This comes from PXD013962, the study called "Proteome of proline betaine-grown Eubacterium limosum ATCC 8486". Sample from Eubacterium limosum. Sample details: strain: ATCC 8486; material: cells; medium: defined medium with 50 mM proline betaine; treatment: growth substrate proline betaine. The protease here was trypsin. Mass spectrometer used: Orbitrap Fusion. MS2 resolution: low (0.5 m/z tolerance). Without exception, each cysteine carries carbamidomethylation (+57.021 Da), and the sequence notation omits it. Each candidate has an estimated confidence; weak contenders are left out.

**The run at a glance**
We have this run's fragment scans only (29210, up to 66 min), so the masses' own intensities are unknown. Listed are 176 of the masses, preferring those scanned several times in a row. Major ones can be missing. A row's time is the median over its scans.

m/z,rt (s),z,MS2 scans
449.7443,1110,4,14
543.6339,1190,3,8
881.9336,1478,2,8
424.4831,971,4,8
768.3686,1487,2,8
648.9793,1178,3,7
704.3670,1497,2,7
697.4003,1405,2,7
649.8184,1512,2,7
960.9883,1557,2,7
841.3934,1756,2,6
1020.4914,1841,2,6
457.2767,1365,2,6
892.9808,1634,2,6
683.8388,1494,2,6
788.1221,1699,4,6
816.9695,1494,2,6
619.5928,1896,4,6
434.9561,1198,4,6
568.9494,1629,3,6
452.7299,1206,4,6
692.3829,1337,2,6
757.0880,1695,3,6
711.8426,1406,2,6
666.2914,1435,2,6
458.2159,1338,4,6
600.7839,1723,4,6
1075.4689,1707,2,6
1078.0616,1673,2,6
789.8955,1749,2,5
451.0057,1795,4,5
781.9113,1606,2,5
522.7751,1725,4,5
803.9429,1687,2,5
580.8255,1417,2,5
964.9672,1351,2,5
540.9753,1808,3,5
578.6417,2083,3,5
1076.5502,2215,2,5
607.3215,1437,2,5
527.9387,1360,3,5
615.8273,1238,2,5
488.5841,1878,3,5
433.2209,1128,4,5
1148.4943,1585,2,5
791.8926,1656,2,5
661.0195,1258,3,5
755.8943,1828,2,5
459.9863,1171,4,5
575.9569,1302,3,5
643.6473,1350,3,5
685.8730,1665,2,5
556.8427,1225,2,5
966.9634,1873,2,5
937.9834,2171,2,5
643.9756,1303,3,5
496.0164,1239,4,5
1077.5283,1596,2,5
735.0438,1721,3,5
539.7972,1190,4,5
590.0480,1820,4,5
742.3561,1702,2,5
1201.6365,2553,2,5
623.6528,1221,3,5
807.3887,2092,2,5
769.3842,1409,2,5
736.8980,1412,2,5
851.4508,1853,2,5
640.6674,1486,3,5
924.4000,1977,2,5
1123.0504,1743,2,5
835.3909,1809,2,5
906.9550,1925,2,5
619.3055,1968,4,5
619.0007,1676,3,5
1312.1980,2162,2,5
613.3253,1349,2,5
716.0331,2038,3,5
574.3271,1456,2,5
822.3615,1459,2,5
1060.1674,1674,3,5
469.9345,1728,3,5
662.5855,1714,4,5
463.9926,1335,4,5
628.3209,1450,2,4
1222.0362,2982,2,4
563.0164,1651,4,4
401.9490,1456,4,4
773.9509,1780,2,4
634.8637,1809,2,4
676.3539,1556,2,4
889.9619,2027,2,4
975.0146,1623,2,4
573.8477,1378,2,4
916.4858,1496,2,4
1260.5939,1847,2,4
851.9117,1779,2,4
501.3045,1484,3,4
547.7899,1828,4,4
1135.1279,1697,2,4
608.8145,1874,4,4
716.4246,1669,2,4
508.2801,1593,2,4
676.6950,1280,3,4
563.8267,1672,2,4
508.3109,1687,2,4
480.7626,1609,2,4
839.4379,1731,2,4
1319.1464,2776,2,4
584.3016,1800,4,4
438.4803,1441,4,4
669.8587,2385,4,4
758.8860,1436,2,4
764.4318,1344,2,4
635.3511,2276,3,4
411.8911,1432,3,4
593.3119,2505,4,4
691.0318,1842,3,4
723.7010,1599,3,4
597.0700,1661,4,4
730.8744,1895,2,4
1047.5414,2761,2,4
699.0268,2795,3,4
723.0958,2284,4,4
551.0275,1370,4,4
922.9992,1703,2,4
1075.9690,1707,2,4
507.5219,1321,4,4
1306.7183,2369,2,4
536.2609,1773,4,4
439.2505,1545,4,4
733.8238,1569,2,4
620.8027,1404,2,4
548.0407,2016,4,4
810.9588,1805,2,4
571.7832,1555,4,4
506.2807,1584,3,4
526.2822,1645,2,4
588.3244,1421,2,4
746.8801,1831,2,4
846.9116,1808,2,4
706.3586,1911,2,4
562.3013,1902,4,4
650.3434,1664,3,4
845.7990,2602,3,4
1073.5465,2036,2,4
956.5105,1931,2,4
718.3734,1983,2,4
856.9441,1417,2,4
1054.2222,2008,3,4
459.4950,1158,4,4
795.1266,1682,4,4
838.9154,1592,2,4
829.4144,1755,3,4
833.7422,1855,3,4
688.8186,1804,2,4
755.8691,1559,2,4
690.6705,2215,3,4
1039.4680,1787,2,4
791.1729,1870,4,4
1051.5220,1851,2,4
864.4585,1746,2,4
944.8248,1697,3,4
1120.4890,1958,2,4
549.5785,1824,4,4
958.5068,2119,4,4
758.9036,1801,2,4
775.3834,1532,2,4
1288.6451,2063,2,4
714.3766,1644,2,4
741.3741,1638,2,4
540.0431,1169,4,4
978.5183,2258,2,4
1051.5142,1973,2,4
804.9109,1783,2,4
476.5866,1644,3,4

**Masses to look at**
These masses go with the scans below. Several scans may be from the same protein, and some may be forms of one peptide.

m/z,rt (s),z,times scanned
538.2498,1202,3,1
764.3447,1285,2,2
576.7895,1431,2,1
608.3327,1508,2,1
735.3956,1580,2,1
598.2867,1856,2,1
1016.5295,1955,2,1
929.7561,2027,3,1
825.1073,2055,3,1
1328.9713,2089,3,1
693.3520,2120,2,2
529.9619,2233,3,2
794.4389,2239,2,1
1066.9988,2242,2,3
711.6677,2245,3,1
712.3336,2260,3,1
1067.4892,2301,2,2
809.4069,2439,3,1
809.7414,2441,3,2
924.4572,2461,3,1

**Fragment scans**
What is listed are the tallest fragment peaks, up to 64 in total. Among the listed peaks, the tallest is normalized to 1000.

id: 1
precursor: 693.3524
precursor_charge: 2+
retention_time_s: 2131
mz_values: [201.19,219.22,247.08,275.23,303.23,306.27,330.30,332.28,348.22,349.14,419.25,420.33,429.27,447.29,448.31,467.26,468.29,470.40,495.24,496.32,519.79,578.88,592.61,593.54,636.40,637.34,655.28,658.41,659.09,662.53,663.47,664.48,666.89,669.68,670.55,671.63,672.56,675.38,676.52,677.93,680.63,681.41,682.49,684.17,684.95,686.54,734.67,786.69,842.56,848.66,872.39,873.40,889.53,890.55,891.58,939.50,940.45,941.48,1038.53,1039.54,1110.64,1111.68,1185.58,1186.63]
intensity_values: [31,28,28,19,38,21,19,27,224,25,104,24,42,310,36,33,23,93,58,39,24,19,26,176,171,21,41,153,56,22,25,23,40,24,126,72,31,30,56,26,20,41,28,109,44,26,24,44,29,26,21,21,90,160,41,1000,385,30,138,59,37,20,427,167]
Sequence: TVFVPYEMLMR (prob. 99%)
Source protein: LacI family DNA-binding transcriptional regulator (B2M23_15615, A0AAC9QW82)
Annotated peaks:
* 201.19 = b2
* 306.27 = y2
* 330.30 = b3-H2O
* 348.22 = b3
* 419.25 = y3
* 420.33 = y3+i
* 429.27 = b4-H2O
* 447.29 = b4
* 448.31 = b4+i
* 470.40 = y7^2
* 519.79 = y8^2
* 593.54 = y9^2
* 684.17 = parent-H2O^2
* 939.50 = y7
* 940.45 = y7+i
* 1038.53 = y8
* 1039.54 = y8+i
* 1185.58 = y9
* 1186.63 = y9+i

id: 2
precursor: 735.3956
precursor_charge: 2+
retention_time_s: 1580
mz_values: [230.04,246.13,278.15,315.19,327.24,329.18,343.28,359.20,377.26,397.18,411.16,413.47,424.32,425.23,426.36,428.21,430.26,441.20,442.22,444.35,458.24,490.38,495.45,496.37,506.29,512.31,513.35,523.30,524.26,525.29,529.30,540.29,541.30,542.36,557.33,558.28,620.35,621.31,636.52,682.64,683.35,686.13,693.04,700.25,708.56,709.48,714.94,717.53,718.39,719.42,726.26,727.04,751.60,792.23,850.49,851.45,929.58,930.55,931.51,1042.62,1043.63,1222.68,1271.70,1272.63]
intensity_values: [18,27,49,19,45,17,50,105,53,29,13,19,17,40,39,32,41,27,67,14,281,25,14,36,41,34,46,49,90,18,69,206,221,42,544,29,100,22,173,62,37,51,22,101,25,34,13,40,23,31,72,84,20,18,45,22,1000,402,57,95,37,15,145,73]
Sequence: VVN(+0.98)NIPLVNEETK (prob. 55%); else VVNN(+0.98)IPLVNEETK (prob. 40%)
Source protein: LacI family DNA-binding transcriptional regulator (B2M23_15615, A0AAC9QW82)
Annotated peaks under the best match:
* 359.20 = y3-H2O
* 377.26 = y3
* 428.21 = b4
* 506.29 = y4
* 513.35 = a5
* 523.30 = b5-H2O
* 524.26 = b5-NH3
* 525.29 = b5-NH3+i
* 541.30 = b5
* 542.36 = b5+i
* 620.35 = y5
* 636.52 = y11^2
* 686.13 = y12^2
* 719.42 = y6
* 850.49 = b8
* 851.45 = b8+i
* 929.58 = y8
* 930.55 = y8+i
* 1042.62 = y9
* 1043.63 = y9+i
* 1222.68 = b11
* 1271.70 = y11
* 1272.63 = y11+i

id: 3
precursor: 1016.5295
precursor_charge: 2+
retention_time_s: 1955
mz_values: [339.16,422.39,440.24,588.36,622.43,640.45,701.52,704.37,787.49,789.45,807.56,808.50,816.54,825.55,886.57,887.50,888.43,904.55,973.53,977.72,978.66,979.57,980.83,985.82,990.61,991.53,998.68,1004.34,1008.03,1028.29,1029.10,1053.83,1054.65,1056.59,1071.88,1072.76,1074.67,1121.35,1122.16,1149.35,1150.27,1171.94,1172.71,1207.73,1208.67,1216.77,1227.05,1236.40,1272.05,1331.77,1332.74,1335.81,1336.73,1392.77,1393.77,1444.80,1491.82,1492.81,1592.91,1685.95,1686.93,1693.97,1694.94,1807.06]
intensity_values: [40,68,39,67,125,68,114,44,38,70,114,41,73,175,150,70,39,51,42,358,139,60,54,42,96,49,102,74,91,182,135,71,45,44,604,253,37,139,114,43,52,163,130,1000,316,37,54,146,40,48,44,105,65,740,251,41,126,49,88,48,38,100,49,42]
Sequence: PQITTVGQPMYDIGAIATR (prob. 99%)
Source protein: LacI family DNA-binding transcriptional regulator (B2M23_15615, A0AAC9QW82)
Annotated peaks:
* 339.16 = b3
* 422.39 = b4-H2O
* 440.24 = b4
* 588.36 = y6
* 622.43 = b6-H2O
* 640.45 = b6
* 701.52 = y7
* 807.56 = b8-H2O
* 816.54 = y8
* 825.55 = b8
* 904.55 = b9-H2O
* 1207.73 = y11
* 1208.67 = y11+i
* 1216.77 = b11
* 1331.77 = b12
* 1332.74 = b12+i
* 1335.81 = y12
* 1336.73 = y12+i
* 1392.77 = y13
* 1393.77 = y13+i
* 1444.80 = b13
* 1491.82 = y14
* 1492.81 = y14+i
* 1592.91 = y15
* 1685.95 = b16
* 1686.93 = b16+i
* 1693.97 = y16
* 1694.94 = y16+i
* 1807.06 = y17

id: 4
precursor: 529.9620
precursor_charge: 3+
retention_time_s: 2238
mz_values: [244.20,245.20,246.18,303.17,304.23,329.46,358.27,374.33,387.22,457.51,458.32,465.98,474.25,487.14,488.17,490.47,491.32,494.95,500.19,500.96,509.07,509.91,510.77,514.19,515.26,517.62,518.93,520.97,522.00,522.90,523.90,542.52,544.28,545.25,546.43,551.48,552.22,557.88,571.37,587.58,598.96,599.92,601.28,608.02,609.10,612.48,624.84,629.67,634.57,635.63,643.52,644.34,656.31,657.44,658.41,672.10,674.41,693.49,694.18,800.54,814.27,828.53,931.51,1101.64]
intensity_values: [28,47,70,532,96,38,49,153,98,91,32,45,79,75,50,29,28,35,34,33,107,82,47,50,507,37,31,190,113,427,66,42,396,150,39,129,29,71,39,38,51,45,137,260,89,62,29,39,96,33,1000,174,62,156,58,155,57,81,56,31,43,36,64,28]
Sequence: SDALSSIGSLIGIAGAR (prob. 99%)
Source protein: Cation-efflux pump (B2M23_02060, A0AAC9QYJ8)
Annotated peaks:
* 244.20 = y5^2
* 303.17 = y3
* 374.33 = y4
* 387.22 = b4
* 457.51 = b10-H2O^2 or y10^2
* 474.25 = b5
* 522.90 = b11^2
* 544.28 = y6
* 545.25 = y6+i
* 551.48 = b12^2
* 557.88 = y12^2
* 601.28 = y13^2
* 608.02 = b13^2
* 634.57 = b14-H2O^2
* 643.52 = b14^2
* 656.31 = b7-H2O
* 657.44 = y7
* 658.41 = y7+i
* 672.10 = b15^2
* 674.41 = b7
* 693.49 = y15^2
* 931.51 = b10
* 1101.64 = b12

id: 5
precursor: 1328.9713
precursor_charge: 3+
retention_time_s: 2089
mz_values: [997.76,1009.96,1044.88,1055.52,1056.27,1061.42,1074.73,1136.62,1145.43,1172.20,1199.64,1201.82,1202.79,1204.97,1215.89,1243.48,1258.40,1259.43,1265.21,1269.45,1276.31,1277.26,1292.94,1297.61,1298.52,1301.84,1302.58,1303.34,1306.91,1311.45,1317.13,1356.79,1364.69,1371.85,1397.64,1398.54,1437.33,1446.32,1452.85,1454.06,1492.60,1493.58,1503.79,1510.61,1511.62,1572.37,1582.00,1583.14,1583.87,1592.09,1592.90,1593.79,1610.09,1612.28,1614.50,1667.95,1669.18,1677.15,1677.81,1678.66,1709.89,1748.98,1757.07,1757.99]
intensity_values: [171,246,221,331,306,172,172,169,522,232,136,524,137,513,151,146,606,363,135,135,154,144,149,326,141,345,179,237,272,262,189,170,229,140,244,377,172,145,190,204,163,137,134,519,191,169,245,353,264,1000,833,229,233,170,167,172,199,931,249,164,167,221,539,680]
Sequence: GAEDVCGIYNYNIILSNTDFDHEKEQNSLGVLVEK with an M+1 precursor (prob. 80%)
Source protein: LacI family DNA-binding transcriptional regulator (B2M23_15615, A0AAC9QW82), if the peptide is right
Annotated peaks:
* 1044.88 = y18^2
* 1061.42 = b10-H2O
* 1145.43 = y20^2
* 1201.82 = y21^2
* 1204.97 = y31^3
* 1258.40 = y22^2
* 1371.85 = y24^2
* 1510.61 = y26^2
* 1592.09 = y27^2
* 1614.50 = b28^2
* 1677.15 = y29^2
* 1677.81 = b15-H2O
* 1678.66 = b15-H2O+i
* 1748.98 = b31^2
* 1757.07 = y30^2

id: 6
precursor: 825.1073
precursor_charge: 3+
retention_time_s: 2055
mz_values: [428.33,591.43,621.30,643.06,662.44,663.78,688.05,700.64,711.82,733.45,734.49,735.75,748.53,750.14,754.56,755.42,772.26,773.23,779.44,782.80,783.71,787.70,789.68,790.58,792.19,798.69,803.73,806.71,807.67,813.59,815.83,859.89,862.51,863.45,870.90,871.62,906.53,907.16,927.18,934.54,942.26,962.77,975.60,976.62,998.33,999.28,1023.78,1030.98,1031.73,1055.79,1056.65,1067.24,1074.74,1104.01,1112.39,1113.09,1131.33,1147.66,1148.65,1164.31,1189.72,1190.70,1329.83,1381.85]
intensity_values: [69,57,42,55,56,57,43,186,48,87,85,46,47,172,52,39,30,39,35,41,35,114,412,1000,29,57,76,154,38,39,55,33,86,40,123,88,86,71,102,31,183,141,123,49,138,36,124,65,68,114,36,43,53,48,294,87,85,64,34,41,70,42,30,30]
Sequence: LVEAHAIAENVHDVLEAAYPALK (prob. 99%)
Source protein: Cation-efflux pump (B2M23_02060, A0AAC9QYJ8)
Annotated peaks:
* 428.33 = y4
* 591.43 = y5
* 621.30 = b6
* 643.06 = b12^2
* 662.44 = y6
* 700.64 = b13^2
* 733.45 = y7
* 750.14 = b14^2
* 787.70 = y22^3
* 806.71 = b15^2
* 862.51 = y8
* 863.45 = y8+i
* 870.90 = b16^2 or y16^2
* 906.53 = b17^2 or a9
* 927.18 = y17^2
* 934.54 = b9
* 942.26 = b18^2
* 962.77 = y18^2
* 975.60 = y9
* 976.62 = y9+i
* 1023.78 = b19^2
* 1074.74 = y10
* 1131.33 = y21^2
* 1147.66 = b11
* 1148.65 = b11+i
* 1164.31 = b22^2
* 1189.72 = y11
* 1190.70 = y11+i

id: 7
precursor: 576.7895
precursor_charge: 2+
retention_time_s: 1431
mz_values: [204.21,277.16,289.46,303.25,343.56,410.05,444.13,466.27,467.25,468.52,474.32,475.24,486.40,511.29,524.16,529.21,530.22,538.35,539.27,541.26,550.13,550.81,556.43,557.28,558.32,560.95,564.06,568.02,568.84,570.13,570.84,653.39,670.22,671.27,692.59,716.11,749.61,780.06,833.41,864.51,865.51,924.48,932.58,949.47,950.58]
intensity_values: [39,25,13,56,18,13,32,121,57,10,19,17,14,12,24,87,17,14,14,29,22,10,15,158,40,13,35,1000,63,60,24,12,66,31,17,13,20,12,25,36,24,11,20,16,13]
Sequence: QCDGIIYVGK (prob. 99%)
Source protein: LacI family DNA-binding transcriptional regulator (B2M23_15615, A0AAC9QW82)
Annotated peaks:
* 204.21 = y2
* 303.25 = y3
* 444.13 = b4-NH3
* 466.27 = y4
* 557.28 = b5-NH3
* 558.32 = b5-NH3+i
* 568.02 = parent-H2O^2
* 833.41 = b7-NH3
* 864.51 = y8
* 865.51 = y8+i

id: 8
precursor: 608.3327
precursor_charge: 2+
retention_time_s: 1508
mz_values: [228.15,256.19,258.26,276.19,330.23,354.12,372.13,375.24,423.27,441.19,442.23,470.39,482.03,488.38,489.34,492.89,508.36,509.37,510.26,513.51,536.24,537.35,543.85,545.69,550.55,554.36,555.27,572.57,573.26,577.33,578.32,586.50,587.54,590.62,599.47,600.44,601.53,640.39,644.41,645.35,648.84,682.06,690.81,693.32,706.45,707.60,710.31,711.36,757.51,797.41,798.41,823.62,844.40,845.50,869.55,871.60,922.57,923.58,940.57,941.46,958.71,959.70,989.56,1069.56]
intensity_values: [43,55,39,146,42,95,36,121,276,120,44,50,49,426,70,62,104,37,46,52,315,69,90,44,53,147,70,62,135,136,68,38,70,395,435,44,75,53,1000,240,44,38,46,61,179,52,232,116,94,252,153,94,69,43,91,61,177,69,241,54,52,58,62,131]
Sequence: EQNSLGVLVEK (prob. 99%)
Source protein: LacI family DNA-binding transcriptional regulator (B2M23_15615, A0AAC9QW82)
Annotated peaks:
* 276.19 = y2
* 354.12 = b3-H2O
* 372.13 = b3
* 375.24 = y3
* 441.19 = b4-H2O
* 470.39 = y4-H2O
* 488.38 = y4
* 489.34 = y4+i
* 543.85 = y10^2
* 554.36 = b5-H2O
* 587.54 = y5
* 599.47 = parent-H2O^2
* 644.41 = y6
* 645.35 = y6+i
* 710.31 = b7-H2O
* 757.51 = y7
* 922.57 = b9-H2O
* 940.57 = b9
* 958.71 = y9
* 1069.56 = b10

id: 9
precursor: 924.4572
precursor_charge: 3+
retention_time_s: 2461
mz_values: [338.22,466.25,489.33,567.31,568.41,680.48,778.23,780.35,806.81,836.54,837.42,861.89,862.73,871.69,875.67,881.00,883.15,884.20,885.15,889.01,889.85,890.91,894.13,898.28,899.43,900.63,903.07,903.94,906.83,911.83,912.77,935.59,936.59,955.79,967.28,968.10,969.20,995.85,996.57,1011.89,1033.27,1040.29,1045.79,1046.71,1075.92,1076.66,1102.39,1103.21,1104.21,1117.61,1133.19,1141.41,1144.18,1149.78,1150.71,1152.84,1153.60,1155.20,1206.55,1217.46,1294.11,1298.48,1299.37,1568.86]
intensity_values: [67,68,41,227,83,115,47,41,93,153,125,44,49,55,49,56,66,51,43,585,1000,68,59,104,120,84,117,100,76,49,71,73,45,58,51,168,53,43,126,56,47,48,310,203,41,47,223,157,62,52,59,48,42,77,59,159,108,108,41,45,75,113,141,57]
Sequence: unassigned

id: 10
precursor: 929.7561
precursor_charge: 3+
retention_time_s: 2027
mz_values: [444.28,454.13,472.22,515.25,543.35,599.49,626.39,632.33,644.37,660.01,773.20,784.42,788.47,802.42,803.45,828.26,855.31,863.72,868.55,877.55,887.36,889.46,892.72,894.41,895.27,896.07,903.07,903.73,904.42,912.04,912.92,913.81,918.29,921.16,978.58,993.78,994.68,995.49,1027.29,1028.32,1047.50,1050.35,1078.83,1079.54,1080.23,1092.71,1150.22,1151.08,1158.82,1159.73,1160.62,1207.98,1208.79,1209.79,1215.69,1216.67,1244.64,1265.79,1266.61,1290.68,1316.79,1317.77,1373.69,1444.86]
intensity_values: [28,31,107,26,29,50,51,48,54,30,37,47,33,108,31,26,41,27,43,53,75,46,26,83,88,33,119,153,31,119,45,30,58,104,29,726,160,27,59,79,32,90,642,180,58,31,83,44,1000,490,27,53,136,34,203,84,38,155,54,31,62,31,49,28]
Sequence: GAEDVCGIYNYNIILSNTDFDHEK (prob. 90%)
Source protein: LacI family DNA-binding transcriptional regulator (B2M23_15615, A0AAC9QW82)
Annotated peaks:
* 472.22 = b5
* 632.33 = b6
* 784.42 = b8-H2O
* 802.42 = b8
* 803.45 = b8+i
* 903.07 = y15-H2O^2
* 912.04 = y15^2
* 993.78 = y16^2
* 1050.35 = y17^2
* 1078.83 = y18^2
* 1079.54 = b10
* 1092.71 = y9
* 1158.82 = y19^2
* 1265.79 = y21^2

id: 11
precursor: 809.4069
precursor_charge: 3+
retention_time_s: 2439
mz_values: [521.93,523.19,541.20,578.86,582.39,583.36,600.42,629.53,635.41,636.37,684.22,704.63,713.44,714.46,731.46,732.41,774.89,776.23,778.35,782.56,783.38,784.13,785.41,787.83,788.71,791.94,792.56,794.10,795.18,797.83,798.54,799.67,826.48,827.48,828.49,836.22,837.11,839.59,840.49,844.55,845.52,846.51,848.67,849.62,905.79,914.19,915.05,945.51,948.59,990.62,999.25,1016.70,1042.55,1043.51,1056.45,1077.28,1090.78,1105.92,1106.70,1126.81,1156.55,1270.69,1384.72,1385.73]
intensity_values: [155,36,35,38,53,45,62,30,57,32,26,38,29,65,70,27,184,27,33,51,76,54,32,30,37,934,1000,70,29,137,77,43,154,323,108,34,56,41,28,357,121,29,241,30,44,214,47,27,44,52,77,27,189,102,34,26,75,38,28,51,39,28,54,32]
Sequence: TNTLGIMIPDITNPFYTEMVR (prob. 99%)
Source protein: LacI family DNA-binding transcriptional regulator (B2M23_15615, A0AAC9QW82)
Annotated peaks:
* 521.93 = y8^2
* 582.39 = b6-H2O
* 600.42 = b6
* 629.53 = y10^2
* 635.41 = y5
* 713.44 = b7-H2O
* 714.46 = b7-NH3
* 731.46 = b7
* 791.94 = y13^2
* 798.54 = y6
* 799.67 = y6+i
* 826.48 = b8-H2O
* 827.48 = b8-NH3
* 828.49 = b8-NH3+i
* 844.55 = b8
* 845.52 = b8+i
* 848.67 = y14^2
* 914.19 = y15^2
* 945.51 = y7
* 999.25 = y17^2
* 1042.55 = y8
* 1043.51 = y8+i
* 1156.55 = y9
* 1270.69 = b12
* 1384.72 = b13
* 1385.73 = b13+i

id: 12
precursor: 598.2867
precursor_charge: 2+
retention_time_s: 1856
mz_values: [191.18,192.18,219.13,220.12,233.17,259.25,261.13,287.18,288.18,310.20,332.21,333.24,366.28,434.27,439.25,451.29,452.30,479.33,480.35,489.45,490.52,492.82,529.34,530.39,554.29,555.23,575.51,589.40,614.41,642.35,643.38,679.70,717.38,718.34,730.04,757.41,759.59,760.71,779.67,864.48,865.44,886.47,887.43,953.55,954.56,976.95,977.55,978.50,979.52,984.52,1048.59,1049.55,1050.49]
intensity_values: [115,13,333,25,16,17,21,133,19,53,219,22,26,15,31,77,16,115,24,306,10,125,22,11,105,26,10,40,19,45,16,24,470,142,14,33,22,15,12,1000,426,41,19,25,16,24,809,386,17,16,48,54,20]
Sequence: FAIFYDEYK (prob. 99%)
Source protein: LacI family DNA-binding transcriptional regulator (B2M23_15615, A0AAC9QW82)
Annotated peaks:
* 191.18 = a2
* 219.13 = b2
* 310.20 = y2
* 332.21 = b3
* 439.25 = y3
* 451.29 = a4
* 479.33 = b4
* 480.35 = b4+i
* 489.45 = y7^2
* 554.29 = y4
* 555.23 = y4+i
* 589.40 = parent-H2O^2
* 642.35 = b5
* 643.38 = b5+i
* 717.38 = y5
* 718.34 = y5+i
* 757.41 = b6
* 864.48 = y6
* 865.44 = y6+i
* 886.47 = b7
* 887.43 = b7+i
* 977.55 = y7
* 978.50 = y7+i
* 1048.59 = y8
* 1049.55 = b8
* 1050.49 = b8+i

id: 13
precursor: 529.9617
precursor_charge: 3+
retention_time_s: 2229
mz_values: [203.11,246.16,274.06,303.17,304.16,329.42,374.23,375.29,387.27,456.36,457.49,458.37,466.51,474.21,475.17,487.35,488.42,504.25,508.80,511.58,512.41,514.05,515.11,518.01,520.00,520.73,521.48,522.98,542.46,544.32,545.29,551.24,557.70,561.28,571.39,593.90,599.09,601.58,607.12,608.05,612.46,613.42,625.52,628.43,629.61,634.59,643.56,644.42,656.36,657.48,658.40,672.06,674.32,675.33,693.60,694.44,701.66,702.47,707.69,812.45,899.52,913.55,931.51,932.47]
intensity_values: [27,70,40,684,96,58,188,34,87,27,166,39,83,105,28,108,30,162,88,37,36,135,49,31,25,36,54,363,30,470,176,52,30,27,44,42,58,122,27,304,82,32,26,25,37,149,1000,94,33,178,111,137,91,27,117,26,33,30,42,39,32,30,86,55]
The same precursor as scan 4 and at about the same time. Shared peaks include that scan's b14^2, b15^2, y3, y4, y6, y7, y13^2 and y15^2.
Sequence: SDALSSIGSLIGIAGAR (prob. 99%)
Source protein: Cation-efflux pump (B2M23_02060, A0AAC9QYJ8)
Annotated peaks:
* 203.11 = b2
* 274.06 = b3
* 303.17 = y3
* 374.23 = y4
* 375.29 = y4+i
* 387.27 = b4
* 457.49 = b10-H2O^2 or y10^2
* 466.51 = b10^2
* 474.21 = b5
* 475.17 = b5+i
* 487.35 = y5
* 488.42 = y5+i
* 514.05 = b11-H2O^2 or y11^2
* 522.98 = b11^2
* 544.32 = y6
* 545.29 = y6+i
* 561.28 = b6
* 601.58 = y13^2
* 608.05 = b13^2
* 634.59 = b14-H2O^2
* 643.56 = b14^2
* 656.36 = b7-H2O
* 657.48 = y7
* 672.06 = b15^2
* 674.32 = b7
* 675.33 = b7+i
* 693.60 = y15^2
* 931.51 = b10
* 932.47 = b10+i

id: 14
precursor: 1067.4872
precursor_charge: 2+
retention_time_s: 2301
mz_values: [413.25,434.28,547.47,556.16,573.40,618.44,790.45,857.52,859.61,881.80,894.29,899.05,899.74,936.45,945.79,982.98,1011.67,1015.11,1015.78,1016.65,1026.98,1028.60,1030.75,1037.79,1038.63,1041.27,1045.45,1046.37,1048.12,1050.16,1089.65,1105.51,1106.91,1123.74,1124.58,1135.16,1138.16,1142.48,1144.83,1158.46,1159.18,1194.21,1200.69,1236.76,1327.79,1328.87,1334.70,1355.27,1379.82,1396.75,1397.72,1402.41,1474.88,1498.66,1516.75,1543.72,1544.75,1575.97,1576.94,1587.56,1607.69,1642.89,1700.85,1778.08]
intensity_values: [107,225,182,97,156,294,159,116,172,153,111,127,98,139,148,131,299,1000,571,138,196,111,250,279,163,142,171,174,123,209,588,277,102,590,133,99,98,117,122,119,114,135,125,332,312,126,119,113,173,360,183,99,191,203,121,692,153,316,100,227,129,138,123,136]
Sequence: EFTNVFCFN(+0.98)DQIALGAMR (prob. 85%); else EFTNVFCFNDQ(+0.98)IALGAMR (prob. 10%)
Source protein: LacI family DNA-binding transcriptional regulator (B2M23_15615, A0AAC9QW82)
Annotated peaks under the best match:
* 434.28 = y4
* 547.47 = y5
* 573.40 = b5-H2O
* 618.44 = y6
* 859.61 = y8
* 1028.60 = b8-NH3
* 1045.45 = b8
* 1089.65 = y10
* 1142.48 = b9-H2O
* 1236.76 = y11
* 1396.75 = y12
* 1397.72 = y12+i
* 1498.66 = b12-H2O
* 1516.75 = b12
* 1543.72 = y13
* 1544.75 = y13+i
* 1642.89 = y14
* 1700.85 = b14

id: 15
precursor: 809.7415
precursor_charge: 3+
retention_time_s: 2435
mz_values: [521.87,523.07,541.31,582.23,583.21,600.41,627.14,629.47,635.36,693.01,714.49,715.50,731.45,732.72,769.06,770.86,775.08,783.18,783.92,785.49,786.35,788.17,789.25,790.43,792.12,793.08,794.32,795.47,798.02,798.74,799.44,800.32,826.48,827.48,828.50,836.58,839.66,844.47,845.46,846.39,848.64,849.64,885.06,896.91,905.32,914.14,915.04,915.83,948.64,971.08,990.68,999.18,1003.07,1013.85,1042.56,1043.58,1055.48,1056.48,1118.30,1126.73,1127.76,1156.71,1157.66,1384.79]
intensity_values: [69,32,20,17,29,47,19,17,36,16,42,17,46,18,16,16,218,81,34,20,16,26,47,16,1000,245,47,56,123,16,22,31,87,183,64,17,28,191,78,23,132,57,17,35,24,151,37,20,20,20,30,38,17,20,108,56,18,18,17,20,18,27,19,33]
Sequence: TNTLGIMIPDITNPFYTEMVR with an M+1 precursor (prob. 99%)
Source protein: LacI family DNA-binding transcriptional regulator (B2M23_15615, A0AAC9QW82)
Annotated peaks:
* 521.87 = y8^2
* 600.41 = b6
* 635.36 = y5
* 714.49 = b7-NH3
* 715.50 = b7-NH3+i
* 731.45 = b7
* 783.18 = y13-H2O^2
* 792.12 = y13^2
* 826.48 = b8-H2O
* 827.48 = b8-NH3
* 828.50 = b8-NH3+i
* 844.47 = b8
* 845.46 = b8+i
* 848.64 = y14^2
* 914.14 = y15^2
* 999.18 = y17^2
* 1042.56 = y8
* 1043.58 = y8+i
* 1126.73 = b20^2
* 1156.71 = y9
* 1157.66 = y9+i
* 1384.79 = b13

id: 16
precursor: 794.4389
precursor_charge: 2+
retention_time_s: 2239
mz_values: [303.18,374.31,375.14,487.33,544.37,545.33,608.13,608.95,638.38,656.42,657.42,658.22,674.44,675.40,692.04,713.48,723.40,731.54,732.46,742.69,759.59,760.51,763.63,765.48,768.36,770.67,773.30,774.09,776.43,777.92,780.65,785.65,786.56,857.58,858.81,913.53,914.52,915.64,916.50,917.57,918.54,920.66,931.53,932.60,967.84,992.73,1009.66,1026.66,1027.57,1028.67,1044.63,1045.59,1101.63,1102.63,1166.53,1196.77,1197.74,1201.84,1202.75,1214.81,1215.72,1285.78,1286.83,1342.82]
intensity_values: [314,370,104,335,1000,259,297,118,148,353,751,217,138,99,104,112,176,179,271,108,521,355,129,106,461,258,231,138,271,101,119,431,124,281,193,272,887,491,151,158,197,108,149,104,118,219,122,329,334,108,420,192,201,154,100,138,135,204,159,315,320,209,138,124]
The same neutral mass as scan 13, in a different charge state and at about the same time. Recurring here: that scan's b7, b10, y3, y4, y5, y6 and y7.
Sequence: SDALSSIGSLIGIAGAR (prob. 99%)
Source protein: Cation-efflux pump (B2M23_02060, A0AAC9QYJ8)
Annotated peaks:
* 303.18 = y3
* 374.31 = y4
* 375.14 = y4+i
* 487.33 = y5
* 544.37 = y6
* 545.33 = y6+i
* 656.42 = b7-H2O
* 657.42 = y7
* 658.22 = y7+i
* 674.44 = b7
* 713.48 = b8-H2O
* 731.54 = b8
* 770.67 = y8
* 785.65 = parent-H2O^2
* 857.58 = y9
* 913.53 = b10-H2O
* 914.52 = y10
* 915.64 = y10+i
* 931.53 = b10
* 932.60 = b10+i
* 1009.66 = y11-H2O
* 1026.66 = b11-H2O
* 1027.57 = y11
* 1028.67 = y11+i
* 1044.63 = b11
* 1045.59 = b11+i
* 1101.63 = b12
* 1102.63 = b12+i
* 1196.77 = b13-H2O
* 1201.84 = y13
* 1202.75 = y13+i
* 1214.81 = b13
* 1285.78 = b14
* 1286.83 = b14+i
* 1342.82 = b15

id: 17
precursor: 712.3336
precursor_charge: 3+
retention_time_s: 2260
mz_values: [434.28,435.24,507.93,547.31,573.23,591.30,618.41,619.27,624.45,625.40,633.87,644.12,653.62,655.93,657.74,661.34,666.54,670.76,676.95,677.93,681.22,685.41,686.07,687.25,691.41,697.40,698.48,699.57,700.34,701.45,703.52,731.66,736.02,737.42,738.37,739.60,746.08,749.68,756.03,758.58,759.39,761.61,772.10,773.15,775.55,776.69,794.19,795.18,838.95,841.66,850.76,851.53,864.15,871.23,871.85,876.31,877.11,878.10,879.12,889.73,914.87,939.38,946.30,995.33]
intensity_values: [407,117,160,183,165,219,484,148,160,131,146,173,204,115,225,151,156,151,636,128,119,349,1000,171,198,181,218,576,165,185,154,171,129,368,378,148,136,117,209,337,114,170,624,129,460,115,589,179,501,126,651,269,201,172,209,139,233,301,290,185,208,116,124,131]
Sequence: EFTNVFCFNDQIALGAMR with an M+2 precursor (prob. 60%); else EFTNVFCFN(+0.98)DQIALGAMR with an M+1 precursor (prob. 25%)
Source protein: LacI family DNA-binding transcriptional regulator (B2M23_15615, A0AAC9QW82)
Annotated peaks under the best match:
* 434.28 = y4
* 435.24 = y4+i
* 547.31 = y5
* 591.30 = b5
* 618.41 = y6
* 619.27 = y6+i
* 698.48 = y12^2
* 738.37 = b6
* 758.58 = b12^2
* 772.10 = y13^2
* 794.19 = b13^2
* 850.76 = b14^2

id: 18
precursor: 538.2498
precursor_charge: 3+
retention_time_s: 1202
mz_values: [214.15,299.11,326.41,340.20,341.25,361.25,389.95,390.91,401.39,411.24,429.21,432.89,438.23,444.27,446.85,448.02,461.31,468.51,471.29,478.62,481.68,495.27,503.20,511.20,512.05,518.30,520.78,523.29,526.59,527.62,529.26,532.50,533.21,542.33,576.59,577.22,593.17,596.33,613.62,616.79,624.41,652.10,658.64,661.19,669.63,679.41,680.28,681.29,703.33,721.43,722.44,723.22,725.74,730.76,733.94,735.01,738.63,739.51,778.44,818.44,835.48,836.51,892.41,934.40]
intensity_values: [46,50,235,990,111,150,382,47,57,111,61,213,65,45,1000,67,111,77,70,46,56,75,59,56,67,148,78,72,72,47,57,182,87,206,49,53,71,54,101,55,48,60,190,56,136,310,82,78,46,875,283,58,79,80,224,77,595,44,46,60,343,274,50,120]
Sequence: HCMIHVNPYGQEK (prob. 99%)
Source protein: Cation-efflux pump (B2M23_02060, A0AAC9QYJ8)
Annotated peaks:
* 340.20 = b5^2
* 361.25 = y6^2
* 389.95 = b6^2
* 411.24 = b3-H2O
* 429.21 = b3
* 444.27 = y4-NH3
* 446.85 = b7^2
* 461.31 = y4
* 495.27 = b8^2
* 532.50 = parent-H2O^3
* 542.33 = b4
* 624.41 = y5
* 658.64 = y11^2
* 669.63 = b11^2
* 679.41 = b5
* 680.28 = b5+i
* 721.43 = y6
* 722.44 = y6+i
* 733.94 = b12^2
* 738.63 = y12^2
* 778.44 = b6
* 835.48 = y7
* 892.41 = b7
* 934.40 = y8

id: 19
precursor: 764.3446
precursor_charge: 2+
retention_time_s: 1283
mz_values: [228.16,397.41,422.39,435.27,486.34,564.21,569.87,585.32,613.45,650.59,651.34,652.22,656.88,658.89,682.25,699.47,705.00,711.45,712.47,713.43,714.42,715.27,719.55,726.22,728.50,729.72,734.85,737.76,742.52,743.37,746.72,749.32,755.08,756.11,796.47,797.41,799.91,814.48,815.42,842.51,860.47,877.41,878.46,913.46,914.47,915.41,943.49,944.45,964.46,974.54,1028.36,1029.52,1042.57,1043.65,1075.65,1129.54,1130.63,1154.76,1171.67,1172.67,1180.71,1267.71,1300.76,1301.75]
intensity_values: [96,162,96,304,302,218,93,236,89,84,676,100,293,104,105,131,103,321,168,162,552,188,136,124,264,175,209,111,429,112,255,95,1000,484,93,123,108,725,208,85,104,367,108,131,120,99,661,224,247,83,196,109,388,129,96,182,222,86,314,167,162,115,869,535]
Sequence: NIEEVEYSESSNK (prob. 99%)
Source protein: Cation-efflux pump (B2M23_02060, A0AAC9QYJ8)
Annotated peaks:
* 228.16 = b2
* 435.27 = y4
* 486.34 = b4
* 564.21 = y5
* 585.32 = b5
* 651.34 = y6
* 652.22 = y6+i
* 714.42 = b6
* 715.27 = b6+i
* 755.08 = parent-H2O^2
* 796.47 = y7-H2O
* 797.41 = y7-NH3
* 814.48 = y7
* 815.42 = y7+i
* 860.47 = b7-NH3
* 877.41 = b7
* 878.46 = b7+i
* 943.49 = y8
* 944.45 = y8+i
* 964.46 = b8
* 1042.57 = y9
* 1043.65 = y9+i
* 1171.67 = y10
* 1172.67 = y10+i
* 1180.71 = b10
* 1267.71 = b11
* 1300.76 = y11
* 1301.75 = y11+i

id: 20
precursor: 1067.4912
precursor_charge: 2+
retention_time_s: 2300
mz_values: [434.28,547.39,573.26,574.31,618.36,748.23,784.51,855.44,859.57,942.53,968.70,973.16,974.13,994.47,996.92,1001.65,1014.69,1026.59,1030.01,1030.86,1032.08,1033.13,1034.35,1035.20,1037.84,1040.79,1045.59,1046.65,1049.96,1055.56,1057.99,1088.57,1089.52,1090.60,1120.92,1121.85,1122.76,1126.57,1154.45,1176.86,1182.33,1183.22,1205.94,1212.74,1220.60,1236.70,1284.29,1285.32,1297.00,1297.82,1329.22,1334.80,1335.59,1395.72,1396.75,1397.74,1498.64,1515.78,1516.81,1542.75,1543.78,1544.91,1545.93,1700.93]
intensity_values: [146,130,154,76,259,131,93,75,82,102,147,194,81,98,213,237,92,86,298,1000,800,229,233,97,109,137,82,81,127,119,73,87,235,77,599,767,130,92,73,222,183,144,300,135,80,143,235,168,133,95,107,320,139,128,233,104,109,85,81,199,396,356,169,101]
Same precursor as scan 14 and at about the same time. Recurring here: that scan's y4, y5, y6, y8, y10, y11, y12 and y13.
Sequence: EFTNVFCFN(+0.98)DQIALGAMR (prob. 95%)
Source protein: LacI family DNA-binding transcriptional regulator (B2M23_15615, A0AAC9QW82)
Annotated peaks:
* 434.28 = y4
* 547.39 = y5
* 573.26 = b5-H2O
* 618.36 = y6
* 859.57 = y8
* 1045.59 = b8
* 1089.52 = y10
* 1090.60 = y10+i
* 1236.70 = y11
* 1396.75 = y12
* 1397.74 = y12+i
* 1498.64 = b12-H2O
* 1543.78 = y13
* 1544.91 = y13+i
* 1700.93 = b14

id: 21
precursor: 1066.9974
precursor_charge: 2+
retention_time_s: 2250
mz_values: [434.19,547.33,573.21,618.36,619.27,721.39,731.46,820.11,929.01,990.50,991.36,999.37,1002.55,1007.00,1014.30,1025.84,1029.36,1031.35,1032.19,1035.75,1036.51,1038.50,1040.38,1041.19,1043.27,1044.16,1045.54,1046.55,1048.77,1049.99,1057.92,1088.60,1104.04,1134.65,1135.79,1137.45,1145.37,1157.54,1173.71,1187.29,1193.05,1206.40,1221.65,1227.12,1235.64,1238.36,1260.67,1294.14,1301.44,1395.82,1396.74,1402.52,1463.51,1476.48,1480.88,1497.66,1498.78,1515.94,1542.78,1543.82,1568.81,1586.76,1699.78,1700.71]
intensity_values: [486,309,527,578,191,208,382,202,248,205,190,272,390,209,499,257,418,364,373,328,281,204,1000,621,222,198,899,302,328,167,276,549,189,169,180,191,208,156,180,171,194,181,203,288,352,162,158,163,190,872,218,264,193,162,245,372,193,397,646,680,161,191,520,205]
Compared with scan 14, the neutral mass is about 0.98 Da lighter. The peaks in common include scan 14's b8, y4, y5 and y6.
Sequence: EFTNVFCFNDQIALGAMR (prob. 99%)
Source protein: LacI family DNA-binding transcriptional regulator (B2M23_15615, A0AAC9QW82)
Annotated peaks:
* 434.19 = y4
* 547.33 = y5
* 573.21 = b5-H2O
* 618.36 = y6
* 619.27 = y6+i
* 721.39 = b6-NH3
* 731.46 = y7
* 929.01 = y16^2
* 1002.55 = y17^2
* 1045.54 = b8
* 1046.55 = b8+i
* 1057.92 = parent-H2O^2
* 1088.60 = y10
* 1235.64 = y11
* 1395.82 = y12
* 1396.74 = y12+i
* 1402.52 = b11
* 1497.66 = b12-H2O
* 1498.78 = b12-H2O+i
* 1542.78 = y13
* 1543.82 = y13+i
* 1568.81 = b13-H2O
* 1586.76 = b13
* 1699.78 = b14
* 1700.71 = b14+i

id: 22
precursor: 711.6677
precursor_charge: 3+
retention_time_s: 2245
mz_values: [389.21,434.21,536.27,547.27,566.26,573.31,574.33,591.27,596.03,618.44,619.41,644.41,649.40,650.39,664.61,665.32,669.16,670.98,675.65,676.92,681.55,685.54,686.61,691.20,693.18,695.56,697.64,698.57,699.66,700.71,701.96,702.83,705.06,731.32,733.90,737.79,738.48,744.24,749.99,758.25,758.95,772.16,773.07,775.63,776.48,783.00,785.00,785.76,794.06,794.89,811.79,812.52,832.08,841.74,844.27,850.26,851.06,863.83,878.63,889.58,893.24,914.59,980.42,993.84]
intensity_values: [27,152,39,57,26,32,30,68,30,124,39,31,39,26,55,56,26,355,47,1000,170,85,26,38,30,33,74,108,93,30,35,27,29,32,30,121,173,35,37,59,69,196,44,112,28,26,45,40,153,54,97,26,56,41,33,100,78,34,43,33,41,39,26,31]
Same neutral mass as scan 21, in a different charge state and at about the same time. The peaks in common include scan 21's y4, y5 and y7.
Sequence: EFTNVFCFNDQIALGAMR (prob. 90%)
Source protein: LacI family DNA-binding transcriptional regulator (B2M23_15615, A0AAC9QW82)
Annotated peaks:
* 434.21 = y4
* 547.27 = y5
* 591.27 = b5
* 618.44 = y11^2 or y6
* 698.57 = y12^2
* 731.32 = y7
* 738.48 = b6
* 772.16 = y13^2
* 794.06 = b13^2
* 850.26 = b14^2

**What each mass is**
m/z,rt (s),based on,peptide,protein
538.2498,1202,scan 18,HCMIHVNPYGQEK,Cation-efflux pump (A0AAC9QYJ8)
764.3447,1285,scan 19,NIEEVEYSESSNK,Cation-efflux pump (A0AAC9QYJ8)
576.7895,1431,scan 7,QCDGIIYVGK,LacI family DNA-binding transcriptional regulator (A0AAC9QW82)
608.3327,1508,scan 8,EQNSLGVLVEK,LacI family DNA-binding transcriptional regulator (A0AAC9QW82)
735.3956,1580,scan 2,VVN(+0.98)NIPLVNEETK (site uncertain),LacI family DNA-binding transcriptional regulator (A0AAC9QW82)
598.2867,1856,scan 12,FAIFYDEYK,LacI family DNA-binding transcriptional regulator (A0AAC9QW82)
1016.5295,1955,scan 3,PQITTVGQPMYDIGAIATR,LacI family DNA-binding transcriptional regulator (A0AAC9QW82)
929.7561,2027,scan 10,GAEDVCGIYNYNIILSNTDFDHEK,LacI family DNA-binding transcriptional regulator (A0AAC9QW82)
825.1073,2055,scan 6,LVEAHAIAENVHDVLEAAYPALK,Cation-efflux pump (A0AAC9QYJ8)
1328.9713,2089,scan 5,GAEDVCGIYNYNIILSNTDFDHEKEQNSLGVLVEK with an M+1 precursor (uncertain),"LacI family DNA-binding transcriptional regulator (A0AAC9QW82), if the peptide is right"
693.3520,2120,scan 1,TVFVPYEMLMR,LacI family DNA-binding transcriptional regulator (A0AAC9QW82)
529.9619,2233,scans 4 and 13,SDALSSIGSLIGIAGAR,Cation-efflux pump (A0AAC9QYJ8)
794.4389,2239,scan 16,SDALSSIGSLIGIAGAR,Cation-efflux pump (A0AAC9QYJ8)
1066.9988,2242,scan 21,EFTNVFCFNDQIALGAMR,LacI family DNA-binding transcriptional regulator (A0AAC9QW82)
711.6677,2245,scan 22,EFTNVFCFNDQIALGAMR,LacI family DNA-binding transcriptional regulator (A0AAC9QW82)
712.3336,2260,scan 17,EFTNVFCFNDQIALGAMR with an M+2 precursor (uncertain),LacI family DNA-binding transcriptional regulator (A0AAC9QW82)
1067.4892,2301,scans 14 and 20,EFTNVFCFN(+0.98)DQIALGAMR,LacI family DNA-binding transcriptional regulator (A0AAC9QW82)
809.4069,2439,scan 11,TNTLGIMIPDITNPFYTEMVR,LacI family DNA-binding transcriptional regulator (A0AAC9QW82)
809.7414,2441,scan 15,TNTLGIMIPDITNPFYTEMVR with an M+1 precursor,LacI family DNA-binding transcriptional regulator (A0AAC9QW82)
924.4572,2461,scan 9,unknown,-

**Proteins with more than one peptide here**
- Scans 1, 2, 3, 7, 8, 10, 11, 12, 14, 15, 17, 20, 21 and 22: 9 peptides of LacI family DNA-binding transcriptional regulator (B2M23_15615, A0AAC9QW82). These scans cover residues 22-34, 60-125, 180-188, 239-256, 285-303 and 318-328 of its 337 residues. Scan 5 may belong here too.
- Scans 4, 6, 13, 16, 18 and 19: 4 peptides of Cation-efflux pump (B2M23_02060, A0AAC9QYJ8). These scans cover residues 9-21, 174-190 and 275-310 of its 314 residues.